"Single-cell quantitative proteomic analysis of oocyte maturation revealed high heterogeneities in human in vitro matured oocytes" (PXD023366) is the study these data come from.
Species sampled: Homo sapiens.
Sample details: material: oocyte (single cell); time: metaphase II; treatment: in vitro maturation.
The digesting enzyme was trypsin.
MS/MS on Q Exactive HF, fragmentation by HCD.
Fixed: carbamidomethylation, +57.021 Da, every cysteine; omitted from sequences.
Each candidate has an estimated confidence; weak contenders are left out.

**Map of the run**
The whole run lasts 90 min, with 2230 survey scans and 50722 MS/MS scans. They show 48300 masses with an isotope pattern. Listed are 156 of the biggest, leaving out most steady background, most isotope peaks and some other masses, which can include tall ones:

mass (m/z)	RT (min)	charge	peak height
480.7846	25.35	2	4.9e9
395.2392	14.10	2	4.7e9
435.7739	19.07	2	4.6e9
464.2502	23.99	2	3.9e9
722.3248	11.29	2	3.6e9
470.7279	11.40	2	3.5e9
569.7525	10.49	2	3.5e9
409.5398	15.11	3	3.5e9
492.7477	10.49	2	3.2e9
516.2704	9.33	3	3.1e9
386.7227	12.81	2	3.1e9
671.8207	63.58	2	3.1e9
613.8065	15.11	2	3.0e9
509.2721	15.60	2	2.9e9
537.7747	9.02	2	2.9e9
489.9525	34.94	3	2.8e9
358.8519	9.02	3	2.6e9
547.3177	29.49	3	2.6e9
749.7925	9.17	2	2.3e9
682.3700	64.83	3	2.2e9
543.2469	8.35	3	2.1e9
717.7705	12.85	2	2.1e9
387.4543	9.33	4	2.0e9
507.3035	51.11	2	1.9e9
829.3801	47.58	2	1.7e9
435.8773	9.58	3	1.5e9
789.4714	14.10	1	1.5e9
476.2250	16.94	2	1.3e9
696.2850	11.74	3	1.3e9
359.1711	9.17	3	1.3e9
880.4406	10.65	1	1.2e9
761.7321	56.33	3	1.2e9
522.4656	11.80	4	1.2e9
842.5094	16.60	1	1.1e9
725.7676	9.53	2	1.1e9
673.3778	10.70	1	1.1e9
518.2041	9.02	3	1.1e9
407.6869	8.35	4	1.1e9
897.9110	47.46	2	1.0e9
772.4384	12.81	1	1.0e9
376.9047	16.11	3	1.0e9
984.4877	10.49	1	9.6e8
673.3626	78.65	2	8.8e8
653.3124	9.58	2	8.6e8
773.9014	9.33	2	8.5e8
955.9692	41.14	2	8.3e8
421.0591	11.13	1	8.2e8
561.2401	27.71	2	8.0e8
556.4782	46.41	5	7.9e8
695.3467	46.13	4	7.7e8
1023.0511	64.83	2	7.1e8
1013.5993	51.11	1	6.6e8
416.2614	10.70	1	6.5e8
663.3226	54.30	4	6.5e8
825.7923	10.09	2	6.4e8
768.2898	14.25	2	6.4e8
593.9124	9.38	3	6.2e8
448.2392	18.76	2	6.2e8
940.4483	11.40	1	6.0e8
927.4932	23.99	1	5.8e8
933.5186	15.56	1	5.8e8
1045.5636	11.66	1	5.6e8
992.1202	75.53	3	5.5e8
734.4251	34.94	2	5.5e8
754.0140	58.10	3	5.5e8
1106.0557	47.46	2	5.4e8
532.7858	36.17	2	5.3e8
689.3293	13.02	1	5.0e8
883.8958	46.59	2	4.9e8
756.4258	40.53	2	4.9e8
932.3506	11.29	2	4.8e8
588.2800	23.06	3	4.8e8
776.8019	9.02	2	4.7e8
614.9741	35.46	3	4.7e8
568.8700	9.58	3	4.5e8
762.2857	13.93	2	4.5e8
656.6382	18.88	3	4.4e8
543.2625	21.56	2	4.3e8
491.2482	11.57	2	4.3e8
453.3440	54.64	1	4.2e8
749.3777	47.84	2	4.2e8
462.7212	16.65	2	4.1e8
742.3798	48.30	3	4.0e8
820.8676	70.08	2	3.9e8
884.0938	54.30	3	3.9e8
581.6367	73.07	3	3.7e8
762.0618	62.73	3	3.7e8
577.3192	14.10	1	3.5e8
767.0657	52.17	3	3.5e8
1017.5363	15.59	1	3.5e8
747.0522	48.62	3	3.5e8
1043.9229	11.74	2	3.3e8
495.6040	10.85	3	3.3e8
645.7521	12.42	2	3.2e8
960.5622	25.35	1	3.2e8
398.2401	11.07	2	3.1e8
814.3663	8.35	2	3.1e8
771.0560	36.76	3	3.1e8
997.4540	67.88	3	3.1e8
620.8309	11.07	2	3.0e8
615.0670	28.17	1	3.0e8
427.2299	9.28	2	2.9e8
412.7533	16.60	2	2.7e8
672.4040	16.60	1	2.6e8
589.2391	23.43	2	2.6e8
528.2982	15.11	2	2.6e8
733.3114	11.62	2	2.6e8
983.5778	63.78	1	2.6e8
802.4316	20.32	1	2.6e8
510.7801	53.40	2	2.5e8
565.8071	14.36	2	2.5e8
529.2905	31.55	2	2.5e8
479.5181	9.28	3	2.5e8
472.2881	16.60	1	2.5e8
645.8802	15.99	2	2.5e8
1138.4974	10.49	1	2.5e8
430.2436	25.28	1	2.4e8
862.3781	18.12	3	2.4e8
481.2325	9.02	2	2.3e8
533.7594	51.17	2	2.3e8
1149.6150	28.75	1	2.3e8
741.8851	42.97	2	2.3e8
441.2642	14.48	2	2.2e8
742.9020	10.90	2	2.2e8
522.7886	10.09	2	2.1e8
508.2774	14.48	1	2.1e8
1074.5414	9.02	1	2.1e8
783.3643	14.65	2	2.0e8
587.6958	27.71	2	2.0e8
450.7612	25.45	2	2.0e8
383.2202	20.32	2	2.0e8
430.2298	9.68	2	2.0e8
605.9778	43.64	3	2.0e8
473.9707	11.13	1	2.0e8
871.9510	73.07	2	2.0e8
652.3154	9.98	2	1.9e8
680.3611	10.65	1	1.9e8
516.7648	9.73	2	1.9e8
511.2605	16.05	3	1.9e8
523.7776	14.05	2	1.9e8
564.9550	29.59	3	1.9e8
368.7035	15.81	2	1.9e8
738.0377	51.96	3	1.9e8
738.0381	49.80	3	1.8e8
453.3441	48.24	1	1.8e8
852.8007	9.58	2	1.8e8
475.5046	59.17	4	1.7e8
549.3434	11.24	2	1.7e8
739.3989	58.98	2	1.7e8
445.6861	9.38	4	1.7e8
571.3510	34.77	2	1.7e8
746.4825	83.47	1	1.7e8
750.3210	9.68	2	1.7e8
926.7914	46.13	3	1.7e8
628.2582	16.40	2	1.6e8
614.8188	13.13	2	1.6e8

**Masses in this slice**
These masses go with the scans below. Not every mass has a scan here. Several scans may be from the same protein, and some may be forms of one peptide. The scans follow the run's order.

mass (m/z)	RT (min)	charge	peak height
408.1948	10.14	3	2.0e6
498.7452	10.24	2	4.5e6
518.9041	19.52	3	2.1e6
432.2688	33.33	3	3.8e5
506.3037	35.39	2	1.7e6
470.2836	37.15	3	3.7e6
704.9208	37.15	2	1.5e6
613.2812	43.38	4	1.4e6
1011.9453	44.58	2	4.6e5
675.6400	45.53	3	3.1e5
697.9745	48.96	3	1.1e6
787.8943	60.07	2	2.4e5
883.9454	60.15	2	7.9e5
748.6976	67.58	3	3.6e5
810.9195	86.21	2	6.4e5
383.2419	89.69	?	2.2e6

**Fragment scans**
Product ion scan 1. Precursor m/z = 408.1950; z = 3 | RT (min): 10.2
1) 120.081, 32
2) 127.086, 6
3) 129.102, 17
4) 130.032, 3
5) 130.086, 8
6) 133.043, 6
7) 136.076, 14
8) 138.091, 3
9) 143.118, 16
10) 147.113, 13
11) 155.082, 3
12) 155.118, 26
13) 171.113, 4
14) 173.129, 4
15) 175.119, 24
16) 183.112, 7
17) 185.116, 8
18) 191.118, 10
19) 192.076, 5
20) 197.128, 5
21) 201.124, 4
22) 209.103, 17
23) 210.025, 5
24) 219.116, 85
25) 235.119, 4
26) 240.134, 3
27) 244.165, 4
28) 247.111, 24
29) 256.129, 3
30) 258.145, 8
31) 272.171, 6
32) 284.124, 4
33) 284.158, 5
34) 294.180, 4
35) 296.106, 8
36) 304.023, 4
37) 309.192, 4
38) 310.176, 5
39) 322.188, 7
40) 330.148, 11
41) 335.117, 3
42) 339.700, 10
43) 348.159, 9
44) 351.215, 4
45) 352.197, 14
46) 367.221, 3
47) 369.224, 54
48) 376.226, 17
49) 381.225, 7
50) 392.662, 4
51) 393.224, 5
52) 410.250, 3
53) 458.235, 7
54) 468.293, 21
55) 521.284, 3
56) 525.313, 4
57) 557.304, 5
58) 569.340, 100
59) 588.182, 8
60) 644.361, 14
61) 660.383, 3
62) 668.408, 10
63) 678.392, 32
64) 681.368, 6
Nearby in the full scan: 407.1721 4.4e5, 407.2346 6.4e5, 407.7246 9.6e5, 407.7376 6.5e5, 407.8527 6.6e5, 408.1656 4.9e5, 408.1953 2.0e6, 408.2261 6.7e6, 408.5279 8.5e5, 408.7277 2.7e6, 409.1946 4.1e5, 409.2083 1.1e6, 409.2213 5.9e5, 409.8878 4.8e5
Shortlist: no reliable match

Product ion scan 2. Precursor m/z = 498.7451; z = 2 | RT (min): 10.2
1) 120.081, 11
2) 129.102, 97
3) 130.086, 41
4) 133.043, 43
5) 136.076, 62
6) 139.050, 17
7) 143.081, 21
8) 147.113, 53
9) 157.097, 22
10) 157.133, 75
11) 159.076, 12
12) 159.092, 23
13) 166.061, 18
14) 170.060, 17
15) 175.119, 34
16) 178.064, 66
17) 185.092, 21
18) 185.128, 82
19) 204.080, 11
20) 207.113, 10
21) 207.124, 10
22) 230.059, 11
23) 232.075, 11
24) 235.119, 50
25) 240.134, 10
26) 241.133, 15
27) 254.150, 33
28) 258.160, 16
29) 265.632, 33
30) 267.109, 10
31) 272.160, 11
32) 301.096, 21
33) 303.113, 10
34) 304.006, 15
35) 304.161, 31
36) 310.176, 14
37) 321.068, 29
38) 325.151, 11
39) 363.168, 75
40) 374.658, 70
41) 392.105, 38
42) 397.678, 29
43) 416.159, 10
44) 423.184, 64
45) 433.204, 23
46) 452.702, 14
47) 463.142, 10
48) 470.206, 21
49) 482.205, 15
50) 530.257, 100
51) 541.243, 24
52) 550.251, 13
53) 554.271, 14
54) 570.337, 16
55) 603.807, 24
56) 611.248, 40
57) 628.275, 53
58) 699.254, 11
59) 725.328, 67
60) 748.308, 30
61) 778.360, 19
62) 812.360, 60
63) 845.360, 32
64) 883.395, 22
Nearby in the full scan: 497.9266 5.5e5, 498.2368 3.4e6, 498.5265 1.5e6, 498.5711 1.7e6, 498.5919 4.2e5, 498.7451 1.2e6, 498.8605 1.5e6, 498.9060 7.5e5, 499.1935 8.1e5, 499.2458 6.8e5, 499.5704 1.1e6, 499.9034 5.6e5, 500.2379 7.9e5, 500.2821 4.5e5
Shortlist:
#1 LASPSACYK: 0.99
Fragment annotation:
* 129.10 = y1-H2O
* 185.13 = b2
* 363.17 = y6++
* 157.13 = a2
* 725.33 = y6
* 136.08 = Imm-Y
* 812.36 = y7
* 628.28 = y5
* 147.11 = y1
* 133.04 = Imm-C(cam)
* 130.09 = y1-NH3
* 611.25 = y5-NH3
* 254.15 = b3-H2O
* 397.68 = y7-H2O++
* 541.24 = y4
* 883.40 = y8
* 470.21 = y3
* 310.18 = y2
* 272.16 = b3
* 416.16 = int. PSAC

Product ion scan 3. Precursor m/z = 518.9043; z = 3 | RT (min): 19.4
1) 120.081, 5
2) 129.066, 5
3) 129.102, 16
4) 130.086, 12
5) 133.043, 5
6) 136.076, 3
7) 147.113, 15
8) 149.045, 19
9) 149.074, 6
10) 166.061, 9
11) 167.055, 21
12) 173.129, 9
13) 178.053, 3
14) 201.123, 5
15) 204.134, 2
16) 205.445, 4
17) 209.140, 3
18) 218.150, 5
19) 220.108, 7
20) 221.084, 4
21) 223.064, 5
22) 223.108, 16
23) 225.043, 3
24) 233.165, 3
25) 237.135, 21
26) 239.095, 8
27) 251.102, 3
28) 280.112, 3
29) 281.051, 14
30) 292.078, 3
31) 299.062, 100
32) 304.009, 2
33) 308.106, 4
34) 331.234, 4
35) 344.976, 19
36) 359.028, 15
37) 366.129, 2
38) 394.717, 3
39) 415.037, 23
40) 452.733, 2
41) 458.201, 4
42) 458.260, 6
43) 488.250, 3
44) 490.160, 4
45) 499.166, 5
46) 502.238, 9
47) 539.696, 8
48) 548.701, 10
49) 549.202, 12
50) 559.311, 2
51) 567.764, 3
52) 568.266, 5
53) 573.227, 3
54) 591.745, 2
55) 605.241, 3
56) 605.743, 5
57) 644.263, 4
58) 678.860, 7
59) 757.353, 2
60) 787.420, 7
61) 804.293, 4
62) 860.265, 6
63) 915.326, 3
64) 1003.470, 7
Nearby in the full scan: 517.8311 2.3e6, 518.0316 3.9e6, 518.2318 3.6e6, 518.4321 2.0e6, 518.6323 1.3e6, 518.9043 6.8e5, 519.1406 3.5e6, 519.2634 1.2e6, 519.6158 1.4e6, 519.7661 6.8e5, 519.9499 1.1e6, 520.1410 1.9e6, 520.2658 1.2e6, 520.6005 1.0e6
Shortlist:
#1 MCFIPTDDKNEGK: 0.55
Fragment annotation:
* 129.10 = y1-H2O
* 147.11 = y1
* 130.09 = y1-NH3
* 502.24 = y9++
* 1003.47 = y9
* 133.04 = Imm-C(cam)
* 120.08 = Imm-F
* 292.08 = b2
* 204.13 = y2

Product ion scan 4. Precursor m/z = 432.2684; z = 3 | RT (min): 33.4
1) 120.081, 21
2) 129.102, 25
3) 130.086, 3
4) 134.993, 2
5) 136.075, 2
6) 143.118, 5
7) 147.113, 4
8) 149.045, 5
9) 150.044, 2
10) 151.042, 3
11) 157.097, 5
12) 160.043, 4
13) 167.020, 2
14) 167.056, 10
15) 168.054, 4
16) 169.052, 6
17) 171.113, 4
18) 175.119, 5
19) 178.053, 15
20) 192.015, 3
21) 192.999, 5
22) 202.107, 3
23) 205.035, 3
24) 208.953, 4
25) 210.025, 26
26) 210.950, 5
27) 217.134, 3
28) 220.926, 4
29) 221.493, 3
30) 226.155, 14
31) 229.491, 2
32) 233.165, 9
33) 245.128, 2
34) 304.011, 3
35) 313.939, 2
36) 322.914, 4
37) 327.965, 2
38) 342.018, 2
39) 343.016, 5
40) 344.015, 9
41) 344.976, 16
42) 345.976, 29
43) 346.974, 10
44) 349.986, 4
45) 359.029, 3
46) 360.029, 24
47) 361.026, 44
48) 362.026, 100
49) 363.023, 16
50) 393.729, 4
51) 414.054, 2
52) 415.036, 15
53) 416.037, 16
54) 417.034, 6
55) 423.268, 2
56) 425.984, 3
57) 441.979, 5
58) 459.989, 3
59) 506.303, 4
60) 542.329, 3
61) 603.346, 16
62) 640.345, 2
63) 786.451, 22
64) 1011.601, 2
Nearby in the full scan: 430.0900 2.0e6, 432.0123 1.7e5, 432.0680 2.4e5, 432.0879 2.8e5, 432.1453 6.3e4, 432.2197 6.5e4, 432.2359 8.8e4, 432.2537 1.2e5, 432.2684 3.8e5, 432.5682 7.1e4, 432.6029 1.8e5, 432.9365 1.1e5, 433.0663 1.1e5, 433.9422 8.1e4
Shortlist:
#1 LGIPKPFGPQIK: 0.60
Fragment annotation:
* 129.10 = y1-H2O
* 786.45 = y7
* 120.08 = Imm-F
* 143.12 = a2
* 147.11 = y1
* 506.30 = y9++
* 171.11 = b2
* 393.73 = y7++
* 130.09 = y1-NH3
* 542.33 = y5
* 1011.60 = y9

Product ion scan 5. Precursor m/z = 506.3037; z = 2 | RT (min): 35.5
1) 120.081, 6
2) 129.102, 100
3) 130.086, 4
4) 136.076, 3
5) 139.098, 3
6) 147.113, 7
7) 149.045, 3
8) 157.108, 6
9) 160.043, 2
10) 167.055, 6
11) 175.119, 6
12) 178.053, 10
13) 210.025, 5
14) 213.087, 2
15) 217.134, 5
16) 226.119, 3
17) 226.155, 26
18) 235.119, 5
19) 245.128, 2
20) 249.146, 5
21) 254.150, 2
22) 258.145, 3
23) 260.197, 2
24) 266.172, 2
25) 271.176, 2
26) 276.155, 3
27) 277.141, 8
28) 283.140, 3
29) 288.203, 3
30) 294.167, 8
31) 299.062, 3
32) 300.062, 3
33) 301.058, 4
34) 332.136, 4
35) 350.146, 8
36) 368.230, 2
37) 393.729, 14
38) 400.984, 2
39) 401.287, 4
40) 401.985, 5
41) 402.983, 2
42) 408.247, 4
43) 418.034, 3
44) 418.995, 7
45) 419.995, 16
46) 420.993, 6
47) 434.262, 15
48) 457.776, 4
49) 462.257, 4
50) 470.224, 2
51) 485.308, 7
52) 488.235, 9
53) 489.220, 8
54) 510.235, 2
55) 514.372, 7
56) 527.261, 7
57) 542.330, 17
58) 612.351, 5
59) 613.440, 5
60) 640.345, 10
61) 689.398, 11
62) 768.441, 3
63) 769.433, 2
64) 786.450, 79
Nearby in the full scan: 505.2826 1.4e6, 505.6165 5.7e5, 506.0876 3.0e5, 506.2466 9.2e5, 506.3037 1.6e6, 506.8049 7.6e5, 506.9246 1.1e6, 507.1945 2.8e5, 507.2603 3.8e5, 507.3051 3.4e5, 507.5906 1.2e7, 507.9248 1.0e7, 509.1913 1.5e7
Shortlist:
#1 PKPFGPQIK: 0.99
Fragment annotation:
* 129.10 = y1-H2O
* 786.45 = y7
* 226.16 = b2
* 542.33 = y5
* 393.73 = y7++
* 689.40 = y6
* 640.35 = int. PFGPQI
* 147.11 = y1
* 485.31 = y4
* 527.26 = int. PFGPQ
* 120.08 = Imm-F
* 457.78 = y8++
* 130.09 = y1-NH3
* 283.14 = int. GPQ
* 260.20 = y2

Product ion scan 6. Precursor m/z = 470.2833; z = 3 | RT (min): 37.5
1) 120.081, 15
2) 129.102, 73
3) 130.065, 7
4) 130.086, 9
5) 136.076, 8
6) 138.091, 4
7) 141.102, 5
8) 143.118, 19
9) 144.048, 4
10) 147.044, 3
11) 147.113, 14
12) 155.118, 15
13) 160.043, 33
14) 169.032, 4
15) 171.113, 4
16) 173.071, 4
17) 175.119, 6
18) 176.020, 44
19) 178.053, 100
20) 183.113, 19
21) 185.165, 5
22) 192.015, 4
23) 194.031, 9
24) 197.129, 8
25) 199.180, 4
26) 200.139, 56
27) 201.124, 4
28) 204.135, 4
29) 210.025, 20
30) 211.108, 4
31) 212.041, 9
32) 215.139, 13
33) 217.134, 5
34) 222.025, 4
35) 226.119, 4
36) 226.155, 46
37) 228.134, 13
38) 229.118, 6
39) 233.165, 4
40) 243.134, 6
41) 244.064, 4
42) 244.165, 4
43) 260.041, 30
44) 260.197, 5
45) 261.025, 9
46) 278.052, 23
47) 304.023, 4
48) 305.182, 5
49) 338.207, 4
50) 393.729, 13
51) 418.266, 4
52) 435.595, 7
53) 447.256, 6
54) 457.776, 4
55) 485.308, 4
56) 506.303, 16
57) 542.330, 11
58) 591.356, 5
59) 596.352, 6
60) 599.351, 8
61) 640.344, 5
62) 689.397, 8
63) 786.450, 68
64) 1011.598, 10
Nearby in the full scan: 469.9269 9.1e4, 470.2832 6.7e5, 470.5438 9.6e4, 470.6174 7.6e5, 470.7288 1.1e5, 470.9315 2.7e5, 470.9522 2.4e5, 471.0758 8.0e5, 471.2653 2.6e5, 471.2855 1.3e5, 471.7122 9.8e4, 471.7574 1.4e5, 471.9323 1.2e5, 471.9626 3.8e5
Against scan 5, this peptide measures about 397.24 Da heavier. Recurring here: that scan's y1, y2, y4, y5, y6, y7, y7++ and y8++.
Shortlist:
#1 NLGIPKPFGPQIK: 0.99
Fragment annotation:
* 129.10 = y1-H2O
* 786.45 = y7
* 200.14 = a2
* 506.30 = y9++
* 120.08 = Imm-F
* 147.11 = y1
* 393.73 = y7++
* 228.13 = b2
* 542.33 = y5
* 1011.60 = y9
* 130.09 = y1-NH3
* 689.40 = y6
* 591.36 = y11++
* 260.20 = y2
* 640.34 = int. PFGPQI
* 457.78 = y8++
* 485.31 = y4
* 211.11 = b2-NH3

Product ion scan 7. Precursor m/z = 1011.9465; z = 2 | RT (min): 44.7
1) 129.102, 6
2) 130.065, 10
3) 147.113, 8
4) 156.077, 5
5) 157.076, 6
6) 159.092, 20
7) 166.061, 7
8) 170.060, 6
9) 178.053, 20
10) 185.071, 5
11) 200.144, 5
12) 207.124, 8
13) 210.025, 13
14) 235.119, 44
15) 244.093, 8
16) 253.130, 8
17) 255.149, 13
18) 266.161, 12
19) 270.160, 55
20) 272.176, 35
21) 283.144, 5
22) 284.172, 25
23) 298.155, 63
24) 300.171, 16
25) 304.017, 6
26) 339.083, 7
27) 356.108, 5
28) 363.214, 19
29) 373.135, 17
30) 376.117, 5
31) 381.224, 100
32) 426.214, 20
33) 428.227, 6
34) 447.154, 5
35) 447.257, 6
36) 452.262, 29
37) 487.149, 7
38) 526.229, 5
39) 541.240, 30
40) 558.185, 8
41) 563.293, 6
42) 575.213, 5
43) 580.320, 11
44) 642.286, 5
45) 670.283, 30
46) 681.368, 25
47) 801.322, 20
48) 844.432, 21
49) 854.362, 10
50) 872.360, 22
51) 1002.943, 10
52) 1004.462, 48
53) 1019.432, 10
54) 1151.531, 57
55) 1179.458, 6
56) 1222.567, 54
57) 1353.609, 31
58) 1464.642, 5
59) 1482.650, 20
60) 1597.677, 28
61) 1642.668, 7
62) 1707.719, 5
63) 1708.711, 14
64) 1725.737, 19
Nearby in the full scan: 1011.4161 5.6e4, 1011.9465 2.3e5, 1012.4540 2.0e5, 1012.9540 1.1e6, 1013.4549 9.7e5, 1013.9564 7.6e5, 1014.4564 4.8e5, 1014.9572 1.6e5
Shortlist:
#1 WLQDE[-18.0106]M[+15.9949]AFCYTQAPHK: 0.70
#2 W[+15.9949]LQDE[-18.0106]MAFCYTQAPHK: 0.10
#3 WLQD[-18.0106]EM[+15.9949]AFCYTQAPHK: 0.05
The peaks do not settle the modification site.
Fragment annotation, taking the likeliest candidate:
* 381.22 = y3
* 1151.53 = y9
* 1222.57 = y10
* 1004.46 = y8
* 235.12 = int. PH
* 272.18 = a2
* 452.26 = y4
* 284.17 = y2
* 681.37 = y6
* 872.36 = b7
* 844.43 = y7
* 159.09 = Imm-W
* 801.32 = b6
* 363.21 = y3-H2O
* 300.17 = b2
* 266.16 = y2-H2O
* 580.32 = y5
* 1002.94 = parent-H2O++
* 1019.43 = b8
* 244.09 = int. QD
* 147.11 = y1
* 207.12 = int. PH-CO
* 1642.67 = b13
* 129.10 = y1-H2O
* 563.29 = y5-NH3
* 1179.46 = b9
* 428.23 = b3
* 526.23 = b4-NH3

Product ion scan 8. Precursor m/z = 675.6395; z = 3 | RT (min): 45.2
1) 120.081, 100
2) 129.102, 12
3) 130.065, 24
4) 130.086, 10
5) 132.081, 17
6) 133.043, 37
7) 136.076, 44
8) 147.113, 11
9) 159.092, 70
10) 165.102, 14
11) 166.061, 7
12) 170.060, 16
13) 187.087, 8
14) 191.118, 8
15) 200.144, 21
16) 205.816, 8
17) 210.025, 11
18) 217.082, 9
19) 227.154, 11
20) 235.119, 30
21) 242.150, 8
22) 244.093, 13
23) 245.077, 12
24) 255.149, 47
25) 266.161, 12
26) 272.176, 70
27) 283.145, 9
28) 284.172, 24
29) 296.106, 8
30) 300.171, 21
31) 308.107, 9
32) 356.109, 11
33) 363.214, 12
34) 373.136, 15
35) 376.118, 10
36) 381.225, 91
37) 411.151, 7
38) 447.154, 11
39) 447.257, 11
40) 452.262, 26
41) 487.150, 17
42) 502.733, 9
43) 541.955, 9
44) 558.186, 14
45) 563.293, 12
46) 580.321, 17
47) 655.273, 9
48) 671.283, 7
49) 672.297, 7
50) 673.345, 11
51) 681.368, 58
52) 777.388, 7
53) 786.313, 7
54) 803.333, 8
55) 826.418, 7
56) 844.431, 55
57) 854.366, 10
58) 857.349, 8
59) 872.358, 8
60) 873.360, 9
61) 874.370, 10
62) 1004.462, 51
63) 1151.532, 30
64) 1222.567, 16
Shortlist:
#1 WLQDEMAFCYTQAPHK: 0.99
Fragment annotation:
* 120.08 = Imm-F
* 381.23 = y3
* 272.18 = a2
* 159.09 = Imm-W
* 681.37 = y6
* 844.43 = y7
* 1004.46 = y8
* 136.08 = Imm-Y
* 133.04 = Imm-C(cam)
* 1151.53 = y9
* 235.12 = int. PH
* 452.26 = y4
* 284.17 = y2
* 300.17 = b2
* 580.32 = y5
* 1222.57 = y10
* 373.14 = int. QDE
* 244.09 = int. QD
* 563.29 = y5-NH3
* 245.08 = int. DE
* 363.21 = y3-H2O
* 129.10 = y1-H2O
* 266.16 = y2-H2O
* 447.15 = int. DEMA
* 147.11 = y1
* 854.37 = y14-H2O++
* 130.09 = y1-NH3
* 376.12 = int. DEM
* 874.37 = b7
* 308.11 = int. FC
* 217.08 = int. DE-CO
* 655.27 = b5-NH3
* 502.73 = y8++
* 242.15 = int. LQ
* 857.35 = b7-NH3
* 191.12 = y3++
* 803.33 = b6
* 672.30 = b5
* 826.42 = y7-H2O
* 786.31 = b6-NH3

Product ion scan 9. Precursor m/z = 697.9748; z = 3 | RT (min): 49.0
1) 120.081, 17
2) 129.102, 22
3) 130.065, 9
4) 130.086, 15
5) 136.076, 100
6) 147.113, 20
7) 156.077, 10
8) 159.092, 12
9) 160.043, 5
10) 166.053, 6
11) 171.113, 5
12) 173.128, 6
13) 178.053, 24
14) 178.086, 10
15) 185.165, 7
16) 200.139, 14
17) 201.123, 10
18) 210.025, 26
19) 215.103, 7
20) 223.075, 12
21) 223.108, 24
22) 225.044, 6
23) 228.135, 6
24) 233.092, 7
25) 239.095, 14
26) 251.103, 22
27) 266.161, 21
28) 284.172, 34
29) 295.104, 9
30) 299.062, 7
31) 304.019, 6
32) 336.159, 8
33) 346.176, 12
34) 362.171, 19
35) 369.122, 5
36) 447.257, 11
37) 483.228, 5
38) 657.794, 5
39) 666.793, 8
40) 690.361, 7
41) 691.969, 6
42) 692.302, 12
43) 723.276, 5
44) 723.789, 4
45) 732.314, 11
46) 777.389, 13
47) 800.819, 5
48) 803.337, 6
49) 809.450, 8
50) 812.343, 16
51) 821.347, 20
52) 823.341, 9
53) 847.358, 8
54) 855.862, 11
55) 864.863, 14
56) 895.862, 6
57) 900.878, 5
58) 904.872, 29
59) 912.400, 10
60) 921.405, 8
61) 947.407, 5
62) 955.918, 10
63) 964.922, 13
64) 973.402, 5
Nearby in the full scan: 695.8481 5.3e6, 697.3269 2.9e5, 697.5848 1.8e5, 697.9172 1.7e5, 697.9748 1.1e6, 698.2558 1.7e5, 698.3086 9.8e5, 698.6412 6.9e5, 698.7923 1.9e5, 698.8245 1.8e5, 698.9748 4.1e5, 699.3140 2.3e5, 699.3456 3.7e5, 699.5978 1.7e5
Shortlist:
#1 YSLSPGIGYMIQDTEDHK and a potassium ion in place of a proton (+37.956 Da), position not fixed by the fragments: 0.40
Fragment annotation:
* 136.08 = Imm-Y
* 284.17 = y2
* 223.11 = a2
* 129.10 = y1-H2O
* 251.10 = b2
* 266.16 = y2-H2O
* 821.35 = y14++
* 147.11 = y1
* 812.34 = y14-H2O++
* 130.09 = y1-NH3
* 864.86 = y15++
* 964.92 = y17++
* 346.18 = b3-H2O
* 692.30 = parent-NH3+++
* 855.86 = y15-H2O++
* 955.92 = y17-H2O++
* 201.12 = int. SL
* 912.40 = y16-H2O++
* 921.41 = y16++
* 233.09 = b2-H2O
* 173.13 = int. SL-CO
* 228.14 = int. GIG
* 691.97 = parent-H2O+++
* 973.40 = b17++
* 171.11 = int. GI

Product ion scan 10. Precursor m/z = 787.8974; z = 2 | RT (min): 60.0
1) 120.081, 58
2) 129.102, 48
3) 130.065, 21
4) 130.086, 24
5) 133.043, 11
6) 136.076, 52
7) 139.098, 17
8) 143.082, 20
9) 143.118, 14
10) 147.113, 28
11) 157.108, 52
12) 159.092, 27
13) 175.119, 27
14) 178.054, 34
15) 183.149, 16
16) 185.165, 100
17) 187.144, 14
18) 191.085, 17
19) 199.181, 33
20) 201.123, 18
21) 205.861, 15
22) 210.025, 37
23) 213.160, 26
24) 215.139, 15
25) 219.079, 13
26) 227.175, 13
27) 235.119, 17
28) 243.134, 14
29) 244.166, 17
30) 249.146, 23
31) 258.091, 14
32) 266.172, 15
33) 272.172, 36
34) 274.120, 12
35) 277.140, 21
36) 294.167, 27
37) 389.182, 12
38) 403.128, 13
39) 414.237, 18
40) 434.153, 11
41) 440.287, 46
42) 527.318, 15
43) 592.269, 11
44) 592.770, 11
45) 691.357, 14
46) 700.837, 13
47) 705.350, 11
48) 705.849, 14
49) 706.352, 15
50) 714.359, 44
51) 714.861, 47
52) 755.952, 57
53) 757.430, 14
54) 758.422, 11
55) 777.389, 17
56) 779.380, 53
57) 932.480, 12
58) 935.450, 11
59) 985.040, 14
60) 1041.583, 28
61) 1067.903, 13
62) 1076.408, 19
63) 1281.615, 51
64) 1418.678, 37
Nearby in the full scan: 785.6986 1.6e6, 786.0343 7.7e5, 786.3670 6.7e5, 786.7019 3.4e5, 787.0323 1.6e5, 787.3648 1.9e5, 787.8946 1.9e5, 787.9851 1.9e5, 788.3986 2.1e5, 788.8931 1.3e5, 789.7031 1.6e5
Shortlist:
#1 SMDSIGNLMVSPPVK: 0.90
Fragment annotation:
* 779.38 = parent-NH3++
* 129.10 = y1-H2O
* 440.29 = y4
* 147.11 = y1
* 1041.58 = y10
* 130.09 = y1-NH3
* 191.09 = a2
* 527.32 = y5
* 757.43 = y7
* 403.13 = b4-H2O
* 219.08 = b2

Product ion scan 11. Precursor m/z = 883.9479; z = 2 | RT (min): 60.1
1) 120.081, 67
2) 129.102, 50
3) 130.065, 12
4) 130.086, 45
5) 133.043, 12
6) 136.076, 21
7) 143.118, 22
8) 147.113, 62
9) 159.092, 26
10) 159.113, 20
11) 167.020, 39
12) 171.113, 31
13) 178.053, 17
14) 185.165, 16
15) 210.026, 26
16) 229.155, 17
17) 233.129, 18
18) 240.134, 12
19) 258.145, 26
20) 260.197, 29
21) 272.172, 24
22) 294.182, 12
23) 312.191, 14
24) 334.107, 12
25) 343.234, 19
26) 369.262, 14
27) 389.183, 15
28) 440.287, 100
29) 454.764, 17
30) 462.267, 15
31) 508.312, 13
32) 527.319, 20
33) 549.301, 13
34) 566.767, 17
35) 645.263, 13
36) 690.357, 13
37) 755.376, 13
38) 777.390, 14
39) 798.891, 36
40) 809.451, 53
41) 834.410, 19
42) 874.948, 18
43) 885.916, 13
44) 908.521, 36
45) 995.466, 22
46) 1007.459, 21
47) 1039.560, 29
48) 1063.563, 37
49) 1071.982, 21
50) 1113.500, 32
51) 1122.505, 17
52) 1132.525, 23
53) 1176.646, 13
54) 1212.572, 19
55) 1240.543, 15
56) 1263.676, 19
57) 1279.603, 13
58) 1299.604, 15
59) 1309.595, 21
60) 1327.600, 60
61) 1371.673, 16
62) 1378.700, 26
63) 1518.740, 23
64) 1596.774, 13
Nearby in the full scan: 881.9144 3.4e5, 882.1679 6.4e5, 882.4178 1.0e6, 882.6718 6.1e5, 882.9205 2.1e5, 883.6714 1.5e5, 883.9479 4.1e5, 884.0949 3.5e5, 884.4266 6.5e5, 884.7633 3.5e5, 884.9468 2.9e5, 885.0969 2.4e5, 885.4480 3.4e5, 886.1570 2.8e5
Shortlist: unknown

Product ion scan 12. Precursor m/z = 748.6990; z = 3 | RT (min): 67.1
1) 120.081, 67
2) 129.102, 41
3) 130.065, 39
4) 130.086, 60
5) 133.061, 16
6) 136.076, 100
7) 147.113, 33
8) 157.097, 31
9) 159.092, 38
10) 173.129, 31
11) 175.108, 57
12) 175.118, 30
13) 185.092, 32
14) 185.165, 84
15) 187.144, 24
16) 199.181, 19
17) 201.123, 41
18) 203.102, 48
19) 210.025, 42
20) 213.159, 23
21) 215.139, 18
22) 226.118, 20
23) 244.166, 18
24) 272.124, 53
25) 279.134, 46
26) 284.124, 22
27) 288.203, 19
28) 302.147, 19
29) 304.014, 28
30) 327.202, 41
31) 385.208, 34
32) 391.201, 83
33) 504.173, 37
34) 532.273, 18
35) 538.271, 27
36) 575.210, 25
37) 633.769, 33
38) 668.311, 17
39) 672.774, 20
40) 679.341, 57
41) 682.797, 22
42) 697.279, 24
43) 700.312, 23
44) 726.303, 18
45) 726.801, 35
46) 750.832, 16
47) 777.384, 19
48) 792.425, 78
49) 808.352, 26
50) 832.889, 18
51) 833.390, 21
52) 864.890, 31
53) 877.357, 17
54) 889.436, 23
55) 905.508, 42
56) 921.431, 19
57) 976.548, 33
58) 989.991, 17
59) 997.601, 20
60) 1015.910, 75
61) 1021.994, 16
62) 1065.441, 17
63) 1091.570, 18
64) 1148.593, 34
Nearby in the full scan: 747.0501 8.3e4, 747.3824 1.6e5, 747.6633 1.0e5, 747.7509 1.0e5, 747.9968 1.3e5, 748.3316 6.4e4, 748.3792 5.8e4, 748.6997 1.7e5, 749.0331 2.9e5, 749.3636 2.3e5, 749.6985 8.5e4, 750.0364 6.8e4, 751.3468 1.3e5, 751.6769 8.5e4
Shortlist:
#1 TTSLILDTPQAADLDEFPM[+15.9949]K and a sodium ion in place of a proton (+21.982 Da), position not fixed by the fragments: 0.40
Fragment annotation:
* 391.20 = y3
* 120.08 = Imm-F
* 130.09 = y1-NH3
* 175.11 = a2
* 272.12 = b3-H2O
* 203.10 = b2
* 327.20 = y3-CH4SO
* 129.10 = y1-H2O
* 385.21 = b4-H2O
* 147.11 = y1
* 185.09 = b2-H2O
* 864.89 = y15++
* 538.27 = y4
* 808.35 = y14++
* 700.31 = y12++
* 889.44 = y16-CH4SO++
* 833.39 = y15-CH4SO++ iso1
* 921.43 = y16++
* 832.89 = y15-CH4SO++
* 668.31 = y12-CH4SO++
* 750.83 = y13++

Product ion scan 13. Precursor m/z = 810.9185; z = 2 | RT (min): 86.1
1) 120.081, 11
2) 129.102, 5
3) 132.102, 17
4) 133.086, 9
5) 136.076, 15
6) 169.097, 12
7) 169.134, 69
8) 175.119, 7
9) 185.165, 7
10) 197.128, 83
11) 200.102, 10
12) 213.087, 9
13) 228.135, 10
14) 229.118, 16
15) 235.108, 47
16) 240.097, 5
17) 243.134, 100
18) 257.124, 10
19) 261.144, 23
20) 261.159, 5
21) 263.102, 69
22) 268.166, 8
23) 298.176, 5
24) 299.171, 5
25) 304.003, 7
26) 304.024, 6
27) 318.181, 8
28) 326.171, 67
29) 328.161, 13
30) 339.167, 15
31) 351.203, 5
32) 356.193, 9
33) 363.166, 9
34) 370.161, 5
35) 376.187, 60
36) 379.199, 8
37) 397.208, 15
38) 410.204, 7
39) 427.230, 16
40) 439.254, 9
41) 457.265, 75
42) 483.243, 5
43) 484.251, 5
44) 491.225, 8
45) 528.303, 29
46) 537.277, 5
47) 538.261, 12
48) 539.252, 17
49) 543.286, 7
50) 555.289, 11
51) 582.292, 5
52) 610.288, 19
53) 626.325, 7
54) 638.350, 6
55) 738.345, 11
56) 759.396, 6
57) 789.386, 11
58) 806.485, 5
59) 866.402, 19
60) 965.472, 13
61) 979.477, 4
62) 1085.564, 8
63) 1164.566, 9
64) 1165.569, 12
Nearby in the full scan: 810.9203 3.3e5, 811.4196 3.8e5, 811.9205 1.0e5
Shortlist:
#1 DFLYAQQVQAPVEL: 0.99
Fragment annotation:
* 243.13 = y2-H2O
* 197.13 = int. PV
* 457.27 = y4
* 169.13 = int. PV-CO
* 263.10 = b2
* 326.17 = int. PVE
* 376.19 = b3
* 235.11 = a2
* 528.30 = y5
* 261.14 = y2
* 610.29 = b5
* 866.40 = b7
* 132.10 = y1
* 539.25 = b4
* 229.12 = int. VE
* 427.23 = int. AQQV
* 397.21 = int. APVE
* 136.08 = Imm-Y
* 965.47 = b8
* 328.16 = int. AQQ
* 169.10 = int. AP
* 1165.57 = b10 iso1
* 738.35 = b6
* 120.08 = Imm-F
* 200.10 = int. AQ
* 257.12 = int. QQ
* 228.14 = int. QV
* 439.25 = y4-H2O
* 1164.57 = b10
* 356.19 = int. QQV
* 363.17 = int. YAQ
* 491.23 = int. YAQQ
* 268.17 = int. APV
* 638.35 = y6-H2O
* 299.17 = int. VQA
* 484.25 = int. QQVQ
* 261.16 = int. FL
* 582.29 = a5

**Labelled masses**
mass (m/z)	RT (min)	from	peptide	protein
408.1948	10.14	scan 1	not assigned	-
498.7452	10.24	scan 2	LASPSACYK	PADI6
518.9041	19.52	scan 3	MCFIPTDDKNEGK (uncertain)	PADI6, if the peptide is right
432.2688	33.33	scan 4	LGIPKPFGPQIK (uncertain)	PADI6, if the peptide is right
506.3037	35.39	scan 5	PKPFGPQIK	PADI6
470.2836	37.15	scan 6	NLGIPKPFGPQIK	PADI6
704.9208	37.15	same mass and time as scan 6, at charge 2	NLGIPKPFGPQIK	PADI6
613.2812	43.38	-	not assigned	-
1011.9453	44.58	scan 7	WLQDE[-18.0106]M[+15.9949]AFCYTQAPHK (site uncertain)	PADI6
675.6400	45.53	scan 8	WLQDEMAFCYTQAPHK	PADI6
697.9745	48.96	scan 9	YSLSPGIGYMIQDTEDHK, carrying a potassium ion in place of a proton (+37.956 Da) at an undetermined site (only a guess)	PADI6, if the peptide is right
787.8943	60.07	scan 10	SMDSIGNLMVSPPVK	PADI6
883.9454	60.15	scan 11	not assigned	-
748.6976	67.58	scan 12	TTSLILDTPQAADLDEFPM[+15.9949]K and a sodium ion in place of a proton (+21.982 Da), position not fixed by the fragments (only a guess)	PADI6, if the peptide is right
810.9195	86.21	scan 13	DFLYAQQVQAPVEL	PADI6
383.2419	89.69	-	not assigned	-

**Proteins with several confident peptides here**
- Scans 2, 5, 6, 7, 8, 10 and 13: 6 peptides of Inactive protein-arginine deiminase type-6 (PADI6, Q6TGC4). These scans cover residues 356-371, 412-426, 458-471, 504-512 and 626-638 of its 694 residues. Scans 3, 4, 9 and 12 may belong here too.